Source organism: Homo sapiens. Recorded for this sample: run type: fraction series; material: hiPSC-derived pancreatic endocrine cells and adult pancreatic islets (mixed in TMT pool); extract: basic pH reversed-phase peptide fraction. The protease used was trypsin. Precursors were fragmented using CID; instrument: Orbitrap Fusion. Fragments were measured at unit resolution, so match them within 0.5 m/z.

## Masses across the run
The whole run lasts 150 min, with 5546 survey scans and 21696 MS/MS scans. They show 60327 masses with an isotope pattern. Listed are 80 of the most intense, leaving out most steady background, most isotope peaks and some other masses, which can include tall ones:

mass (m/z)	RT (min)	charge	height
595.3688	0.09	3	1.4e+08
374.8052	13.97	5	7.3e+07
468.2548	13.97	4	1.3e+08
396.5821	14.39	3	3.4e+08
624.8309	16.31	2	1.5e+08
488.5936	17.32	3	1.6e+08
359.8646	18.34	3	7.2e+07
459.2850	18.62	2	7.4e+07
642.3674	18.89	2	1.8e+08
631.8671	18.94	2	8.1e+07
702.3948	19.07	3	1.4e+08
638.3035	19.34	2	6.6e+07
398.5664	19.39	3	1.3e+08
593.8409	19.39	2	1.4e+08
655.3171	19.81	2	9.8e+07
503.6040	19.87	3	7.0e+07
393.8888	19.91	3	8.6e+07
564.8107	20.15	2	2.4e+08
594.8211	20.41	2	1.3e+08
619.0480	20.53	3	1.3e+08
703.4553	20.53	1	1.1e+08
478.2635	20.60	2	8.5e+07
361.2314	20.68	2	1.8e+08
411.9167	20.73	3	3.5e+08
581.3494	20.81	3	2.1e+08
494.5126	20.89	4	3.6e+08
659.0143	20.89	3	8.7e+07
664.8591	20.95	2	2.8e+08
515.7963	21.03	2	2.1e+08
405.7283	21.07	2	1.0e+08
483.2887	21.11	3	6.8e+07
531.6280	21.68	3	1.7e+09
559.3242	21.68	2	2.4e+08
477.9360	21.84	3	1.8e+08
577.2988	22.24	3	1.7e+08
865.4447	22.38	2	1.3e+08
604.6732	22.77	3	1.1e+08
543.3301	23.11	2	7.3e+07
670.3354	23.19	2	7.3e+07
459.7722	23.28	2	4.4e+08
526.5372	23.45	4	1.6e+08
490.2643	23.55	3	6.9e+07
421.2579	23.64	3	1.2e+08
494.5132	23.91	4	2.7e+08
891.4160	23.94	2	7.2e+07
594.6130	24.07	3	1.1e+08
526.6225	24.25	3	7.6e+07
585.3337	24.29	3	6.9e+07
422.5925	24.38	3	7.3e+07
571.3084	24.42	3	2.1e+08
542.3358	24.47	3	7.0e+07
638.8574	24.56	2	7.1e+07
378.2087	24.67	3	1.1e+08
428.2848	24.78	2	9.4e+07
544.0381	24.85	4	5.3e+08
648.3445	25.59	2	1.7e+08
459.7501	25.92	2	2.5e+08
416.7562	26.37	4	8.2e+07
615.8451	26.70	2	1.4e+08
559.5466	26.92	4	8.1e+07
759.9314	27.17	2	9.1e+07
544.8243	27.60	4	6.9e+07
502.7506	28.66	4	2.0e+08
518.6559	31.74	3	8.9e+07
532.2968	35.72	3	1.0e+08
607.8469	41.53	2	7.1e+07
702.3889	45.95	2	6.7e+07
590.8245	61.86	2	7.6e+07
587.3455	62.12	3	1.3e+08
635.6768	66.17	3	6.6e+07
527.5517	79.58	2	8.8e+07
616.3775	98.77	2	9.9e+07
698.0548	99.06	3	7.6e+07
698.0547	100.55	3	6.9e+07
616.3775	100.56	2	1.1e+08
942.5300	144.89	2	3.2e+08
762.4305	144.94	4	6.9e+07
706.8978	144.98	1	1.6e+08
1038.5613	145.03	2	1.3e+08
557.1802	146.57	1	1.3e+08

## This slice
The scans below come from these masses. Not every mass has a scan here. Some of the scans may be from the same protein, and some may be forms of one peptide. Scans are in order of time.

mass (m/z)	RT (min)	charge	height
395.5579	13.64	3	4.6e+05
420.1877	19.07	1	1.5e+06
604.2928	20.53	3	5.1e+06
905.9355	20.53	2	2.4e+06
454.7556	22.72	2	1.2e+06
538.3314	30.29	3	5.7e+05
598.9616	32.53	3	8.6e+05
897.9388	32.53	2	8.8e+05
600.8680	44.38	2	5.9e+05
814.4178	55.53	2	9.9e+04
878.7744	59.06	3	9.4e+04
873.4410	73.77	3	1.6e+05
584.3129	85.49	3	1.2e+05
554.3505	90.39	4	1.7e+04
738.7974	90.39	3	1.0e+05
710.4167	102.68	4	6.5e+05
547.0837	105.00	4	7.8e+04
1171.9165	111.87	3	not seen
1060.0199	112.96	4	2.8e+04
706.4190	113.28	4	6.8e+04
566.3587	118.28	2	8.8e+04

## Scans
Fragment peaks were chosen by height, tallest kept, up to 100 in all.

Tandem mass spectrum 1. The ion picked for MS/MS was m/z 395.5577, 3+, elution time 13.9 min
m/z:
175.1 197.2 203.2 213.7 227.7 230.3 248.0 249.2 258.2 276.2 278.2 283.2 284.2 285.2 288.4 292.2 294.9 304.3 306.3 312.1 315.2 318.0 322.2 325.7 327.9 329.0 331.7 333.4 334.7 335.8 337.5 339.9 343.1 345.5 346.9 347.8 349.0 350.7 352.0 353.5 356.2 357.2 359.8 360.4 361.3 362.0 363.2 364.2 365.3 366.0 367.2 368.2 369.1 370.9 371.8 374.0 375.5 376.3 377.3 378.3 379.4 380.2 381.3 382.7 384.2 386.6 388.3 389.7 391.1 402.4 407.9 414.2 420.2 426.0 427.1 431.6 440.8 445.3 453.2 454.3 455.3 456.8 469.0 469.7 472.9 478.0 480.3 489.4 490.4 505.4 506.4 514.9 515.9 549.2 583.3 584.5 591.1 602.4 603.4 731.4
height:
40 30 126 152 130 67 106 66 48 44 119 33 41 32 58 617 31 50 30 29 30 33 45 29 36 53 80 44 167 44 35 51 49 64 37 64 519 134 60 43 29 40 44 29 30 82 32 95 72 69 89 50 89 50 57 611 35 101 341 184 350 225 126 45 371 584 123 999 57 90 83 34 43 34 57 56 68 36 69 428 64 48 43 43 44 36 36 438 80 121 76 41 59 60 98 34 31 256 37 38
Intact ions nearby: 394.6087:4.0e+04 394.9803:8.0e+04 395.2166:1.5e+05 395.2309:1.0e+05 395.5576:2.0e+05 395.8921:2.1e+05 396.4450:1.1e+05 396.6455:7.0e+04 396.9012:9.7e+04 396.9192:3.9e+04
Best hit: (tmt)-SHELSNLR (high, 95%)
Peak annotations: y1 = 175.1, b2 2+ = 227.7, b3 2+ = 292.2, b4 2+ = 349.0, y3-H2O = 384.2, parent-H2O 3+ = 389.7, y3 = 402.4, b2 = 454.3, b2 isotope = 455.3, y4 = 489.4, y4 isotope = 490.4, b3 = 583.3, b3 isotope = 584.5, y5 = 602.4, y5 isotope = 603.4, y6 = 731.4

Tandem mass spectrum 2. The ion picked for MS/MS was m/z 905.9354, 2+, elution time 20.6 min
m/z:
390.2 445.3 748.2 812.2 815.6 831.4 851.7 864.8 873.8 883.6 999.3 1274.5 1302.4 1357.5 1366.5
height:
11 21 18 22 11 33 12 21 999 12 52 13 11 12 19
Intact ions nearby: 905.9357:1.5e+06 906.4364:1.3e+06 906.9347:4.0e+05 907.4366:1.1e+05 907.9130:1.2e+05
Best hit: (tmt)-C(cam)M(ox)SSTPAGSIEAQAR (high, 90%)
Peak annotations: b1 = 390.2, y4 = 445.3, b5 = 812.2, y8 = 831.4, y10 = 999.3, b11 = 1366.5

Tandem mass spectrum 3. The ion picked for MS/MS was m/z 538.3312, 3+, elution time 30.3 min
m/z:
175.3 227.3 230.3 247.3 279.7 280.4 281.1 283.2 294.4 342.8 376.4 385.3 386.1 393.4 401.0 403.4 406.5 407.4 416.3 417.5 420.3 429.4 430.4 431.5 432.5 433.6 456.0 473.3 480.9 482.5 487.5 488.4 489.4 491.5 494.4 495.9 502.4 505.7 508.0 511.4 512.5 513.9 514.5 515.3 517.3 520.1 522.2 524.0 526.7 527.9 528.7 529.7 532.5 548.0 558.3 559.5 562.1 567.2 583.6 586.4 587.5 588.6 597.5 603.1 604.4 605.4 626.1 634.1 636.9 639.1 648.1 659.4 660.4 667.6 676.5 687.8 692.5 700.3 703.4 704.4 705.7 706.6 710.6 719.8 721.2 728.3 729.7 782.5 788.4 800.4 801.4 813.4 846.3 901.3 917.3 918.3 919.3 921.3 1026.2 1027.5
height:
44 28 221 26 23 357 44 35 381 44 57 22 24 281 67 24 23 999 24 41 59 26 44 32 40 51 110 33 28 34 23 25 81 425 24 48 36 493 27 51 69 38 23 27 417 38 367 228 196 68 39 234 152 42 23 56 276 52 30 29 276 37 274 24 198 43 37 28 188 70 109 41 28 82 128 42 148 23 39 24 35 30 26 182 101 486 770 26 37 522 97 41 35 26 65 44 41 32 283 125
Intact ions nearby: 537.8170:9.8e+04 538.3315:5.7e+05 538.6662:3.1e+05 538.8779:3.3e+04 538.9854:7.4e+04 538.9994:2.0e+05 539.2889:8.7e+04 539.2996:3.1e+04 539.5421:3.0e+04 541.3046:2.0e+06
Best hit: (tmt)-K(tmt)PEPVLATGSR (very high, 99%)
Peak annotations: b1 2+ = 294.4, b3 2+ = 407.4, y4 = 420.3, b4 2+ = 456.0, y5 = 491.5, b5 2+ = 505.7, parent-H2O 3+ = 532.5, a1 = 559.5, b6 2+ = 562.1, b1 = 587.5, b1 isotope = 588.6, b7 2+ = 597.5, y6 = 604.4, y6 isotope = 605.4, b8 2+ = 648.1, b9-H2O 2+ or b2-NH3 = 667.6, b9 2+ = 676.5, y7 = 703.4, b10 2+ = 719.8, y8 = 800.4, y8 isotope = 801.4

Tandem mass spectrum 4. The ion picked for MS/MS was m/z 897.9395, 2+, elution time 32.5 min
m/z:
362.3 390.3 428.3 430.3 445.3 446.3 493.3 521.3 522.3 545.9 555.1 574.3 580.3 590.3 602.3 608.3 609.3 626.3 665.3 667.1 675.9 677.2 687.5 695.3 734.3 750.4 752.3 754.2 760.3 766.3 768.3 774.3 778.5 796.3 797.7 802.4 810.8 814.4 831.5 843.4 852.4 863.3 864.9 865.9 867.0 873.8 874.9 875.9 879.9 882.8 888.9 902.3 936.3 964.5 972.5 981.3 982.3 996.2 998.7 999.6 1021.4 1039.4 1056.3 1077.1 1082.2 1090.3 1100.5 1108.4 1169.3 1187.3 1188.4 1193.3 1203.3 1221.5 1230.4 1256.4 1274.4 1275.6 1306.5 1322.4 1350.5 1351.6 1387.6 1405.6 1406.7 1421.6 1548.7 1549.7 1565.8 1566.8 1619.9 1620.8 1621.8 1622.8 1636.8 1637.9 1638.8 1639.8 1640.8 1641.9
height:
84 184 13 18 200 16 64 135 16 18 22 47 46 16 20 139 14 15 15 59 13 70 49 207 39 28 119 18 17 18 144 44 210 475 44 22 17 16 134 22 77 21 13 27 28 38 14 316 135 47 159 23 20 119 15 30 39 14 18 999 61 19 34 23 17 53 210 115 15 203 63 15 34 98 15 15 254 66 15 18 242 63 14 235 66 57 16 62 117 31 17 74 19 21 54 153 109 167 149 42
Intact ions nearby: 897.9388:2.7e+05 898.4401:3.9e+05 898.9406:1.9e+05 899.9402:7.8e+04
Relative to scan 2, the neutral mass is about 15.99 Da lighter. The peaks in common include that scan's b1, y4, y8 and y10. Moved by the same mass: that scan's b5 to 796.3, b11 to 1350.5.
Best hit: (tmt)-C(cam)MSSTPAGSIEAQAR (very high, 99%)
Peak annotations: a1 = 362.3, b1 = 390.3, y4 = 445.3, y4 isotope = 446.3, a2 = 493.3, b2 = 521.3, b2 isotope = 522.3, y5 = 574.3, a3 = 580.3, b3 = 608.3, b3 isotope = 609.3, a4 = 667.1, b4-H2O = 677.2, y6 = 687.5, b4 = 695.3, a5 = 768.3, y7 = 774.3, b5-H2O = 778.5, b5 = 796.3, y8 = 831.5, parent-H2O 2+ = 888.9, y9 = 902.3, a7 = 936.3, b7 = 964.5, y10-H2O = 981.3, y10 = 999.6, b8 = 1021.4, b9-H2O = 1090.3, y11 = 1100.5, b9 = 1108.4, y12 = 1187.3, y12 isotope = 1188.4, b10 = 1221.5, y13 = 1274.4, y13 isotope = 1275.6, b11 = 1350.5, b11 isotope = 1351.6, y14 = 1405.6, y14 isotope = 1406.7, b12 = 1421.6, b13 = 1549.7, b14 = 1620.8, b14 isotope = 1621.8

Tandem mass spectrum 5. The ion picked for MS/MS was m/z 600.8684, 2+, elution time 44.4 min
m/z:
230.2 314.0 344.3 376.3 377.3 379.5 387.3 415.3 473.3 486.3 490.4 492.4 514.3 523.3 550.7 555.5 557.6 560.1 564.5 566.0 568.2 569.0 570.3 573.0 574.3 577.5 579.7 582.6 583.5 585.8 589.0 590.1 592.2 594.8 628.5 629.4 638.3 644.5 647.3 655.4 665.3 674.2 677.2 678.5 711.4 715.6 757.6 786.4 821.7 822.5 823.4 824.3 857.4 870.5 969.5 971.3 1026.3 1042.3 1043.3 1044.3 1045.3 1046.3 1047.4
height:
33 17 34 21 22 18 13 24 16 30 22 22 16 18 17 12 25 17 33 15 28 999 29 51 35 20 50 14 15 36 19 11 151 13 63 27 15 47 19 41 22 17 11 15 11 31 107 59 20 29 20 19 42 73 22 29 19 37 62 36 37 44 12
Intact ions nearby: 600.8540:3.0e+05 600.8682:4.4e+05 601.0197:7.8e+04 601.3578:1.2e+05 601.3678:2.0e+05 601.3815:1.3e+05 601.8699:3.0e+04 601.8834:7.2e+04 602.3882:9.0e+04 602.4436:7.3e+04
Best hit: (tmt)-NAASALLVGR (very high, 99%)
Peak annotations: b1 = 344.3, b2 = 415.3, b3 = 486.3, parent-H2O 2+ = 592.2, y6 = 628.5, y6 isotope = 629.4, b5 = 644.5, y7 = 715.6, b6 = 757.6, y8 = 786.4, y9 = 857.4, b7 = 870.5, b8 = 969.5

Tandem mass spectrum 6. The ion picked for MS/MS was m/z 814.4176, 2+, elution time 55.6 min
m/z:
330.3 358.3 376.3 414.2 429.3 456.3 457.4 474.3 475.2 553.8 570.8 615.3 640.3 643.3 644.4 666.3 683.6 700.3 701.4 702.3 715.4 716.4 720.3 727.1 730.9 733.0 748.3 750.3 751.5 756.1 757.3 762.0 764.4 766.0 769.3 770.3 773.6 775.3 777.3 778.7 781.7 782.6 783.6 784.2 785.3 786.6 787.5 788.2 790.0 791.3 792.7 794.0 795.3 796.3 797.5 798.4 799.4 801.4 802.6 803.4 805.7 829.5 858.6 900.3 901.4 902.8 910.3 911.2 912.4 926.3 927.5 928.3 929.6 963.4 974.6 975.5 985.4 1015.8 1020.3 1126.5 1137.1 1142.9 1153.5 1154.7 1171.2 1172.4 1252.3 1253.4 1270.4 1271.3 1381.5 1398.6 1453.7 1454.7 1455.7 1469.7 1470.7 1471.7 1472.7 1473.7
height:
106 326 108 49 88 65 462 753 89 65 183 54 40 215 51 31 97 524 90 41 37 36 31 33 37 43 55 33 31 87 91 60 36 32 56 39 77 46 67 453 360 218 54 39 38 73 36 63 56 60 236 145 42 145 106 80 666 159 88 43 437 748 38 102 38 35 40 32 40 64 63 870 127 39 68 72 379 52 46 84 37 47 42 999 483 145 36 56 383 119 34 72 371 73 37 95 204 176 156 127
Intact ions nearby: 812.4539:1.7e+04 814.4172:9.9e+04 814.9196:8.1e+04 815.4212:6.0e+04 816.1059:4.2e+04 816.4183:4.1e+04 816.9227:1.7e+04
Best hit: (tmt)-QVWGEVPEPSDR (very high, 99%)
Peak annotations: a1 = 330.3, b1 = 358.3, a2 = 429.3, b2 = 457.4, y4 = 474.3, y4 isotope = 475.2, a3 = 615.3, b3 = 643.3, b3 isotope = 644.4, b4-NH3 = 683.6, y6 or b4 = 700.3, y7 = 799.4, a5 = 801.4, parent-H2O 2+ = 805.7, b5 = 829.5, y8 = 928.3, y9 = 985.4, y10-H2O = 1153.5, b8 = 1154.7, y10 = 1171.2, y10 isotope = 1172.4, y11 = 1270.4, y11 isotope = 1271.3, b11 = 1453.7, b11 isotope = 1454.7

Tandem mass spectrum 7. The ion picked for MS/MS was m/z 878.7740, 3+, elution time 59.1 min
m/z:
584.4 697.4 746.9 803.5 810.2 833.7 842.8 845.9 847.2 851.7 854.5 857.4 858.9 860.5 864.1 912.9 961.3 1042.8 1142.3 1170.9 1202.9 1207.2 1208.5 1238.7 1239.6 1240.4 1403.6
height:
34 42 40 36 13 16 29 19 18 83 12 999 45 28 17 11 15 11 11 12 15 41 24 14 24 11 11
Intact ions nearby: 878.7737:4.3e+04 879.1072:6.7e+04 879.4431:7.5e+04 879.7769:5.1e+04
Best hit: (tmt)-FC(cam)GSEK(tmt)PEVITSQYNNM(ox)R (high, 90%)
Peak annotations: b6 2+ = 584.4, b8 2+ = 697.4, b9 2+ = 746.9, b10 2+ = 803.5

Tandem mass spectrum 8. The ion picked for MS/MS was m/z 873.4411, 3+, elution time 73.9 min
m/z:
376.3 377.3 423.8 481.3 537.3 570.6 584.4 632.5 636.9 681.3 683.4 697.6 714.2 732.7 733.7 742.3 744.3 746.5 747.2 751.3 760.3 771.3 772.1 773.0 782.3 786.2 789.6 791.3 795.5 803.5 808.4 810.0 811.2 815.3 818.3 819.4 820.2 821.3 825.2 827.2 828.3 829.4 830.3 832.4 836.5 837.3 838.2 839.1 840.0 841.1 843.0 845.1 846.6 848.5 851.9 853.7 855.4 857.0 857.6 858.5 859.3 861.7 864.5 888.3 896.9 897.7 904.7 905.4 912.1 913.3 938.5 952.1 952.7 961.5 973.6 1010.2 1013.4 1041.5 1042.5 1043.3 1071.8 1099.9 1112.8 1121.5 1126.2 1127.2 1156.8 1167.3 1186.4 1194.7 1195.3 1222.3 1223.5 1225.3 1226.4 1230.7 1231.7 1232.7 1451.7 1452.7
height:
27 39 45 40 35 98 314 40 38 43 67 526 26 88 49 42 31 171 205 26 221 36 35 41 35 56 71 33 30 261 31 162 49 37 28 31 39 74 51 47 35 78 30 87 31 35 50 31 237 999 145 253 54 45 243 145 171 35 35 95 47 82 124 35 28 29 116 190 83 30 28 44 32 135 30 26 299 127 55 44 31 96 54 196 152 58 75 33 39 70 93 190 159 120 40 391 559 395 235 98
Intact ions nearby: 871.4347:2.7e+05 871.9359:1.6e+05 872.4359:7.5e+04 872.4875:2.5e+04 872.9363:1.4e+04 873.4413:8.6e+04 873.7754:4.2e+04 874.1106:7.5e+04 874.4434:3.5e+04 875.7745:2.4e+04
Compared with scan 7, this peptide measures about 16.00 Da lighter. The peaks in common include that scan's b6 2+, b8 2+, b9 2+ and b10 2+.
Best hit: (tmt)-FC(cam)GSEK(tmt)PEVITSQYNNMR (very high, 99%)
Peak annotations: b1 = 377.3, b2 = 537.3, b6 2+ = 584.4, b4 = 681.3, b8 2+ = 697.6, b9 2+ = 747.2, b10 2+ = 803.5, y6 = 825.2, b11-H2O 2+ = 845.1, b12 2+ = 897.7, y13 2+ = 905.4, b13 2+ = 961.5, y8 = 1013.4, y16 2+ = 1041.5, b15 2+ = 1099.9, y17 2+ = 1121.5, y12 = 1451.7, y12 isotope = 1452.7

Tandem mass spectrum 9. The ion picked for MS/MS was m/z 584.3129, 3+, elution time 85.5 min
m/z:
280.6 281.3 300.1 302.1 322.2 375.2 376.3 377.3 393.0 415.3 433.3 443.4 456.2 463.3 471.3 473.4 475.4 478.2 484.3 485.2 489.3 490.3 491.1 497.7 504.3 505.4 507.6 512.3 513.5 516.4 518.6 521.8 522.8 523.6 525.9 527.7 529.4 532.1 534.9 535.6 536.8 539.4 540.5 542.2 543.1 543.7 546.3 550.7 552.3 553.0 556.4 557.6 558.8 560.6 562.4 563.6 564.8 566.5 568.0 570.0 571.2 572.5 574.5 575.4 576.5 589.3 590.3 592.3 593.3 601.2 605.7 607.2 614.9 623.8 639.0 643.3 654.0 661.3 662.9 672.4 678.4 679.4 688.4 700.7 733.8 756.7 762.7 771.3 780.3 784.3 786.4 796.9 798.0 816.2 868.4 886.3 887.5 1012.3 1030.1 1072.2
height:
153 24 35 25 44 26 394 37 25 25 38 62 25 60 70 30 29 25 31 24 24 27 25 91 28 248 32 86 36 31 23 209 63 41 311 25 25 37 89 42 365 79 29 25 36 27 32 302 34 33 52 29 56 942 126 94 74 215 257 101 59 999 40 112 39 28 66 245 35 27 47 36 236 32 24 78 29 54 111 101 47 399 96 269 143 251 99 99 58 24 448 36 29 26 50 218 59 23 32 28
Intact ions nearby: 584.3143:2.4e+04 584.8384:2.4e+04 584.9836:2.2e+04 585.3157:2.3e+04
Best hit: (tmt)-EALEVDWSSEK(tmt) (very high, 99%)
Peak annotations: y1 = 376.3, y5 2+ = 433.3, y2 = 505.4, b7 2+ = 536.8, y3-NH3 = 575.4, y3-NH3 isotope = 576.5, y3 = 592.3, y3 isotope = 593.3, b9-H2O 2+ = 614.9, b4 = 672.4, y4 = 679.4

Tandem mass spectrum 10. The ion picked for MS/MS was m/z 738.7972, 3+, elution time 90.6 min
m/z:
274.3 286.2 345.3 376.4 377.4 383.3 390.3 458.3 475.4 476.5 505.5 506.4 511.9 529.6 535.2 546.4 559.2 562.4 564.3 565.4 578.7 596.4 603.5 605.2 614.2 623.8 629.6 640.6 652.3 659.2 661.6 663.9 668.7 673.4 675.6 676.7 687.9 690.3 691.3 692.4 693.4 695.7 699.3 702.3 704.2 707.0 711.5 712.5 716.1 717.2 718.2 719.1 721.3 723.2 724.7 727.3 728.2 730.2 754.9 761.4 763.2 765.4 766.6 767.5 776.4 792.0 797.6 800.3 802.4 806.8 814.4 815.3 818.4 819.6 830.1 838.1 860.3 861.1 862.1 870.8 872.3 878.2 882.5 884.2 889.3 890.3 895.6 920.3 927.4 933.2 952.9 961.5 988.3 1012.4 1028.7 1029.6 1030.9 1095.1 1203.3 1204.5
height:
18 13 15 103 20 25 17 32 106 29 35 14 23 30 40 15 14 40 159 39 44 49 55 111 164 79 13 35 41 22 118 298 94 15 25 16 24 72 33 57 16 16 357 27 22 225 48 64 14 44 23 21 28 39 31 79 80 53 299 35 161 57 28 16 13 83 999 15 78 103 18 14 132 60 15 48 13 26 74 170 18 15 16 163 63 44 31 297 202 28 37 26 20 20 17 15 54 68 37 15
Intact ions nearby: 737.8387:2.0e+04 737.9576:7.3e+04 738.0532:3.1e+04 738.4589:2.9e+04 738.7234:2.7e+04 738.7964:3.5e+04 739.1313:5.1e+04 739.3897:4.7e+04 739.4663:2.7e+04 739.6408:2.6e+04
Best hit: (tmt)-K(tmt)PTVALSAVAGASQVK(tmt) (very high, 99%)
Peak annotations: y1 = 376.4, y1 isotope = 377.4, y2 = 475.4, y2 isotope = 476.5, y3 = 603.5, b8-H2O 2+ or b8-NH3 2+ = 605.2, b8 2+ = 614.2, b9 2+ = 663.9, b10 2+ = 699.3, y5 = 761.4, b12 2+ = 763.2, b13-H2O 2+ = 797.6, b13 2+ = 806.8, y6 = 818.4, b14 2+ = 870.8, b15 2+ = 920.3

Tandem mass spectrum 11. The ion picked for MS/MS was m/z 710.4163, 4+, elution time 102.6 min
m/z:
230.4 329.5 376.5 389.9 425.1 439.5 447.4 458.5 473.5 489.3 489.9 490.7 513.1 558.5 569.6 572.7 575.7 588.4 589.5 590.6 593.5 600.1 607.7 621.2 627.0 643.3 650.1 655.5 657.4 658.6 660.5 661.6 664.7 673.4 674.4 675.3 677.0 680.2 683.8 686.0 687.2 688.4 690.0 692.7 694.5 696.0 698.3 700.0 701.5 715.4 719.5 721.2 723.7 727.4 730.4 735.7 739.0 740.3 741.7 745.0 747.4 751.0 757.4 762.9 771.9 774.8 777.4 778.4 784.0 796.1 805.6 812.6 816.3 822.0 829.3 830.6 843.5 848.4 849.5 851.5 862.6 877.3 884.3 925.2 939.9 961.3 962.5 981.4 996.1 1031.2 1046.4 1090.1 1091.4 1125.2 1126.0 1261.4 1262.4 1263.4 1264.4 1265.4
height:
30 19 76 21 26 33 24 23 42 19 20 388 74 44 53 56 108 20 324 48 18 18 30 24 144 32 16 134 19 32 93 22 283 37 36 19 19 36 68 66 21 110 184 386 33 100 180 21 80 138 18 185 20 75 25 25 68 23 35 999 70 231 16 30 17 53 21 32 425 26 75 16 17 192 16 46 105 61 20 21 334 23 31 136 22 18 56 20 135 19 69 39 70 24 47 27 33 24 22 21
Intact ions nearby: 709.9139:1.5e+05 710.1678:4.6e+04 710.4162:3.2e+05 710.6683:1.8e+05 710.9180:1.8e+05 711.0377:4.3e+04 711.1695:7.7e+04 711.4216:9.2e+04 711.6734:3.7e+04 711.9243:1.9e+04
Best hit: (tmt)-HLIGQVM(ox)IDK(tmt)NPGITSAVNK(tmt) (very high, 99%)
Peak annotations: y1 = 376.5, y2 = 490.7, b11 3+ or b3-H2O = 575.7, y3 = 589.5, y3 isotope = 590.6, b9 2+ or b13 3+ = 627.0, y4 = 660.5, y4 isotope = 661.6, b14 3+ = 664.7, b15 3+ = 698.3, b17 3+ = 751.0, b18 3+ = 784.0, b10 2+ = 805.6, b19 3+ = 822.0, y6-H2O = 830.6, b11 2+ = 862.6, b14 2+ = 996.1, b17 2+ = 1126.0

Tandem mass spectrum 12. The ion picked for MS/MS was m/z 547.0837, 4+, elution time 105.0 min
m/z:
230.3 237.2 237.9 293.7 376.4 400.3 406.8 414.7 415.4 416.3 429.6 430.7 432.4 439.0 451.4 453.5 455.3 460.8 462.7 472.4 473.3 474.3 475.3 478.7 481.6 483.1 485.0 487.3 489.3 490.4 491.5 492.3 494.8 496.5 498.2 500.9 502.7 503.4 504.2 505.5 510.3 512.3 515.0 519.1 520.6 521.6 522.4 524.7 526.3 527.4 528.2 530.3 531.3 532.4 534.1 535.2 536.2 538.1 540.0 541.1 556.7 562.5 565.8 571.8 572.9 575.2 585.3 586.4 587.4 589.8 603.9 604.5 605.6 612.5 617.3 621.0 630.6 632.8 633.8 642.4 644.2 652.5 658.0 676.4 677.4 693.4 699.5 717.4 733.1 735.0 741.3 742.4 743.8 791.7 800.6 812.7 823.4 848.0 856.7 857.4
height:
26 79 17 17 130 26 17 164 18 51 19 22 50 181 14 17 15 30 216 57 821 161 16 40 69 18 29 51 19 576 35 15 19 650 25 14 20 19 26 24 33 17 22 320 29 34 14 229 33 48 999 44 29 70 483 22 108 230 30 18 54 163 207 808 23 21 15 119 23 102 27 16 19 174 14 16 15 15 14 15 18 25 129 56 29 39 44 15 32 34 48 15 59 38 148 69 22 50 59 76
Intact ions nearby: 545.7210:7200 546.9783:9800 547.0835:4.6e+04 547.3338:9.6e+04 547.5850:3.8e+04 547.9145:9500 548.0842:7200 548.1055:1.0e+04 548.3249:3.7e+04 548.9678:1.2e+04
Best hit: (tmt)-FGK(tmt)EWAHATIIPK(tmt) (very high, 99%)
Peak annotations: y1 = 376.4, b7 3+ = 439.0, b8 3+ = 462.7, y2 = 473.3, y2 isotope = 474.3, b9 3+ = 496.5, b10 3+ = 534.1, b11 3+ = 571.8, y3 = 586.4, y3 isotope = 587.4, b6 2+ = 589.8, b7 2+ = 658.0, y4 = 699.5, y5 or b10 2+ = 800.6

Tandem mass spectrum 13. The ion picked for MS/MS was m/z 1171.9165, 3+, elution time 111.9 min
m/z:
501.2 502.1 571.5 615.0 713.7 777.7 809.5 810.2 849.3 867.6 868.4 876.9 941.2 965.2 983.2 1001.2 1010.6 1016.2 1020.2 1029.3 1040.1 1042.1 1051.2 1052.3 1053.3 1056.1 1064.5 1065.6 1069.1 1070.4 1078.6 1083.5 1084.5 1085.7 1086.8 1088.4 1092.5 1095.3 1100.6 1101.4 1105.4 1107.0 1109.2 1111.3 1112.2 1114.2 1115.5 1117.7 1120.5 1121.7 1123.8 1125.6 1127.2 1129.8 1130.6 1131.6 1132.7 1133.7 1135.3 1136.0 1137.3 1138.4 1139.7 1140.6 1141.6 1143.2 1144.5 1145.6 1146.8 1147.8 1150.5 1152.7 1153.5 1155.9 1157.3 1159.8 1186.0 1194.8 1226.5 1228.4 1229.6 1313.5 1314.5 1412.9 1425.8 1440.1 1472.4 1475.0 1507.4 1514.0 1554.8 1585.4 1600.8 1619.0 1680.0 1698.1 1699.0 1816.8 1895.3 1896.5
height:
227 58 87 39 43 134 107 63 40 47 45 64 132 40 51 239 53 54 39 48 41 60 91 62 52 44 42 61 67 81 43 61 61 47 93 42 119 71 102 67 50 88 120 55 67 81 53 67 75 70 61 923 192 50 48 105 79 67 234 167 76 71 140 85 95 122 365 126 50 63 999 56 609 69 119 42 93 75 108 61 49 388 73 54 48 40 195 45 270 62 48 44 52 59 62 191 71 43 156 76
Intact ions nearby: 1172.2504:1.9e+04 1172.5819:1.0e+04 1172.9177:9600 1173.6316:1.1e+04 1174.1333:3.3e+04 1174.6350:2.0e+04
Best hit: (tmt)-RDPSSNDINGGM(ox)EPTPSTVSTPSPSADLLGLR (very high, 99%)
Peak annotations: b2 or b7 2+ = 501.2, y5 = 571.5, b13 2+ = 809.5, y9 = 941.2, b17 2+ or b7 = 1001.2, b18 2+ = 1051.2, y21 2+ = 1086.8, b19-NH3 2+ or b19-H2O 2+ = 1092.5, y11 = 1125.6, b20-H2O 2+ or y23-NH3 2+ = 1135.3, y23 2+ = 1143.2, b20 2+ = 1144.5, b21-H2O 2+ = 1186.0, y12 = 1226.5, b9 = 1228.4, b9 isotope = 1229.6, y13 = 1313.5, b27 2+ = 1472.4, y30 2+ = 1507.4, y16 = 1600.8, b15 = 1816.8

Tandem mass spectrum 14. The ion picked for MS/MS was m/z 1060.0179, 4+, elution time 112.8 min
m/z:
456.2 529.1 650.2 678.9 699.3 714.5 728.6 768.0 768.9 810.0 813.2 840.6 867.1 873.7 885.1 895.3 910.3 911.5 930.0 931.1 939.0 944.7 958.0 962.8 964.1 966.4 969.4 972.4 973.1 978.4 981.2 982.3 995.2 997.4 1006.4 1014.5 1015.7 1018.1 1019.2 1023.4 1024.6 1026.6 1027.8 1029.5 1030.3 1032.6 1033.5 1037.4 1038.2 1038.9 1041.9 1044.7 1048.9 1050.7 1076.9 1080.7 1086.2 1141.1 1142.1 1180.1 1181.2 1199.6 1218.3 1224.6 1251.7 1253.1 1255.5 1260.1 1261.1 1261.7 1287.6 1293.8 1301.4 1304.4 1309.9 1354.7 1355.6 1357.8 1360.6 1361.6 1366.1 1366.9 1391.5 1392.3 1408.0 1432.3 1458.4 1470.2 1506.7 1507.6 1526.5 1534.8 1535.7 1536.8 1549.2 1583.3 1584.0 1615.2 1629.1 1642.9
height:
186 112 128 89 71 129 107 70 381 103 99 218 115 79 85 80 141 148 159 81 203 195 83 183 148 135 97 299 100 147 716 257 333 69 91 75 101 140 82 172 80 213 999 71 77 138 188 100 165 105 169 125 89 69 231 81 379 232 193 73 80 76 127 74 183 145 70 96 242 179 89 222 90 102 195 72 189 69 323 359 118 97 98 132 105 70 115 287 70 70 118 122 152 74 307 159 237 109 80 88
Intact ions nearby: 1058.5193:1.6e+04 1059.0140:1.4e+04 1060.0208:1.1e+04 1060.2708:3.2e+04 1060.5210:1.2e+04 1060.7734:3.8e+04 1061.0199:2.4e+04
Best hit: (tmt)-ELGLREENEGVYNGSWGGRGEVITTYC(cam)PANNEPIAR (very high, 99%)
Peak annotations: y4 = 456.2, b3 = 529.1, b9 2+ = 650.2, y6 = 699.3, y7 = 813.2, y24 3+ = 873.7, b14 2+ = 895.3, b6-NH3 = 910.3, y9 = 981.2, y9 isotope = 982.3, b27 3+ = 1086.2, b30 3+ = 1180.1, y21 2+ = 1181.2, y22 2+ = 1224.6, y23 2+ = 1253.1, b21 2+ = 1260.1, y11 = 1304.4, y24 2+ or b22 2+ = 1309.9, b23 2+ = 1366.1, y25 2+ = 1391.5, b26 2+ = 1549.2, b27 2+ = 1629.1

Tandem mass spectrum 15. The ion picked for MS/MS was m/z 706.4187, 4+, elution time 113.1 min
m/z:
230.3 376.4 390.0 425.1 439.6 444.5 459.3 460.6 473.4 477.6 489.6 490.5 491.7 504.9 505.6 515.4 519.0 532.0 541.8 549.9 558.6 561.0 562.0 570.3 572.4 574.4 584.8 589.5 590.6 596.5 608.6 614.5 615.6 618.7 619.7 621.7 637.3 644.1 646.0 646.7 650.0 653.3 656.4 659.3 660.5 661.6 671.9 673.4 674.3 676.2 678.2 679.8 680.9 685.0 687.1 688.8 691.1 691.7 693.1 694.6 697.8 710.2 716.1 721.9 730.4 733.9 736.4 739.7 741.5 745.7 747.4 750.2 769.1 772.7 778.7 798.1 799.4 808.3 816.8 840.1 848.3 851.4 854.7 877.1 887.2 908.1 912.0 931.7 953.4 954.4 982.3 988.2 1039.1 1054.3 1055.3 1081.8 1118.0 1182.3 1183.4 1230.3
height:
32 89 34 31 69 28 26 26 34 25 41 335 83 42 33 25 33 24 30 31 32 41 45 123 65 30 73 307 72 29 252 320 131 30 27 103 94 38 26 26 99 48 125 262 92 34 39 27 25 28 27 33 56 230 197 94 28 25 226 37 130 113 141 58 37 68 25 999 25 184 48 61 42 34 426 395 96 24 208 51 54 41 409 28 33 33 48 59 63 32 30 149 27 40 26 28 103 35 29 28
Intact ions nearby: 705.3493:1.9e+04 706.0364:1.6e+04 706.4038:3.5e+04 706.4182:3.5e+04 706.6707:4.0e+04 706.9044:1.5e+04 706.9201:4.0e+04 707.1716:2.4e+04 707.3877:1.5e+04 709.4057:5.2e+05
Compared with scan 11, this peptide measures about 15.99 Da lighter. Recurring here: scan 11's y1, y2 and y3. Shifted by that mass, divided by the ion's charge: scan 11's b11 2+ to 854.7, b14 2+ to 988.2, b14 3+ to 659.3, b15 3+ to 693.1, b17 2+ to 1118.0.
Best hit: (tmt)-HLIGQVMIDK(tmt)NPGITSAVNK(tmt) (very high, 99%)
Peak annotations: y1 = 376.4, y2 = 490.5, y2 isotope = 491.7, b11 3+ = 570.3, y3 = 589.5, y3 isotope = 590.6, b13 3+ = 621.7, b14 3+ = 659.3, b15 3+ = 693.1, b17 3+ = 745.7, b5 or b18 3+ = 778.7, b19 3+ = 816.8, b11 2+ = 854.7, b14 2+ = 988.2, b17 2+ = 1118.0

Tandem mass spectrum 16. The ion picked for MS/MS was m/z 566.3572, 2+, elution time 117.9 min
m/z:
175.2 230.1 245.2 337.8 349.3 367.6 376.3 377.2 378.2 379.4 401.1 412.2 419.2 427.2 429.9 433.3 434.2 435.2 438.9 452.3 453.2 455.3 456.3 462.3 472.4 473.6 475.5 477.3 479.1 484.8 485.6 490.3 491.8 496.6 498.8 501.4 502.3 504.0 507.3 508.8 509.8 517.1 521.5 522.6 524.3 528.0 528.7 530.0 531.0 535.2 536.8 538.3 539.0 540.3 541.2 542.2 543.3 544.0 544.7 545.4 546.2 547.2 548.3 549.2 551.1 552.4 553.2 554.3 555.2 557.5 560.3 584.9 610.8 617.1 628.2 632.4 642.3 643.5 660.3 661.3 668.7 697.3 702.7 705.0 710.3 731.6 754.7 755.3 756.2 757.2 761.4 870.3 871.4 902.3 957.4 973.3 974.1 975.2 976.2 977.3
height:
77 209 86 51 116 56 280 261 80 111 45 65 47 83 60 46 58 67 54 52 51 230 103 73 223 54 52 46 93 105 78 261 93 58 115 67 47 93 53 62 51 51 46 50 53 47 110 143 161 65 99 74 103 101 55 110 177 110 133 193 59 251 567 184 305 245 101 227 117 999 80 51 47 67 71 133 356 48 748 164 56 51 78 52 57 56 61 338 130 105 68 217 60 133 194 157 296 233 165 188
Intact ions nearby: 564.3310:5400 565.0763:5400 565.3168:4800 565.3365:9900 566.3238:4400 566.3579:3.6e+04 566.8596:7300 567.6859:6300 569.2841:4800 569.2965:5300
Best hit: (tmt)-FIGLPLSR (very high, 99%)
Peak annotations: y1 = 175.2, b1 = 377.2, a2 = 462.3, b2 = 490.3, b3 = 547.2, parent-H2O 2+ = 557.5, a4 = 632.4, y6 = 642.3, b4 = 660.3, b4 isotope = 661.3, y7 = 755.3, y7 isotope = 756.2

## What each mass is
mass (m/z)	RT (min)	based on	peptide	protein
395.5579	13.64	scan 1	(tmt)-SHELSNLR	GOLGA5
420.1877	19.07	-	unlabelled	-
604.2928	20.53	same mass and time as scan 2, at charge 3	(tmt)-C(cam)M(ox)SSTPAGSIEAQAR	PTK7
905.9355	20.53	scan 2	(tmt)-C(cam)M(ox)SSTPAGSIEAQAR	PTK7
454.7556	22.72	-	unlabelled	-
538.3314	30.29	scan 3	(tmt)-K(tmt)PEPVLATGSR	BMP1
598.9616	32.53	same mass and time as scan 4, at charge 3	(tmt)-C(cam)MSSTPAGSIEAQAR	PTK7
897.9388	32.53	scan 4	(tmt)-C(cam)MSSTPAGSIEAQAR	PTK7
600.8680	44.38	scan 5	(tmt)-NAASALLVGR	WDR59
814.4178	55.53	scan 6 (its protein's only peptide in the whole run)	(tmt)-QVWGEVPEPSDR	UQCC4 (rests on one peptide)
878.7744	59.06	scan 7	(tmt)-FC(cam)GSEK(tmt)PEVITSQYNNM(ox)R	BMP1
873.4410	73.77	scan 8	(tmt)-FC(cam)GSEK(tmt)PEVITSQYNNMR	BMP1
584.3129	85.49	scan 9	(tmt)-EALEVDWSSEK(tmt)	SAE1
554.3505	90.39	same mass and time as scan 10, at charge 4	(tmt)-K(tmt)PTVALSAVAGASQVK(tmt)	WDR59
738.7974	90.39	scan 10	(tmt)-K(tmt)PTVALSAVAGASQVK(tmt)	WDR59
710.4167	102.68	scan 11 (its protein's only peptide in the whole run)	(tmt)-HLIGQVM(ox)IDK(tmt)NPGITSAVNK(tmt)	TRMT5 (rests on one peptide)
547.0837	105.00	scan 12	(tmt)-FGK(tmt)EWAHATIIPK(tmt)	PPP2R1A
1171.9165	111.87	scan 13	(tmt)-RDPSSNDINGGM(ox)EPTPSTVSTPSPSADLLGLR	AP2A1
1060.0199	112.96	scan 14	(tmt)-ELGLREENEGVYNGSWGGRGEVITTYC(cam)PANNEPIAR	ALDH7A1
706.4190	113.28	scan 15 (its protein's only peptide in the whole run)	(tmt)-HLIGQVMIDK(tmt)NPGITSAVNK(tmt)	TRMT5 (rests on one peptide)
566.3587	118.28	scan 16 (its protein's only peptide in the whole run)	(tmt)-FIGLPLSR	CERS4 (rests on one peptide)

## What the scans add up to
- Scans 3, 7 and 8: 2 peptides of Bone morphogenetic protein 1 (BMP1, P13497). These scans cover residues 665-682 and 826-836 of its 986 residues.
- Scans 5 and 10: 2 peptides of GATOR2 complex protein WDR59 (WDR59, Q6PJI9). These scans cover residues 140-155 and 680-689 of its 974 residues.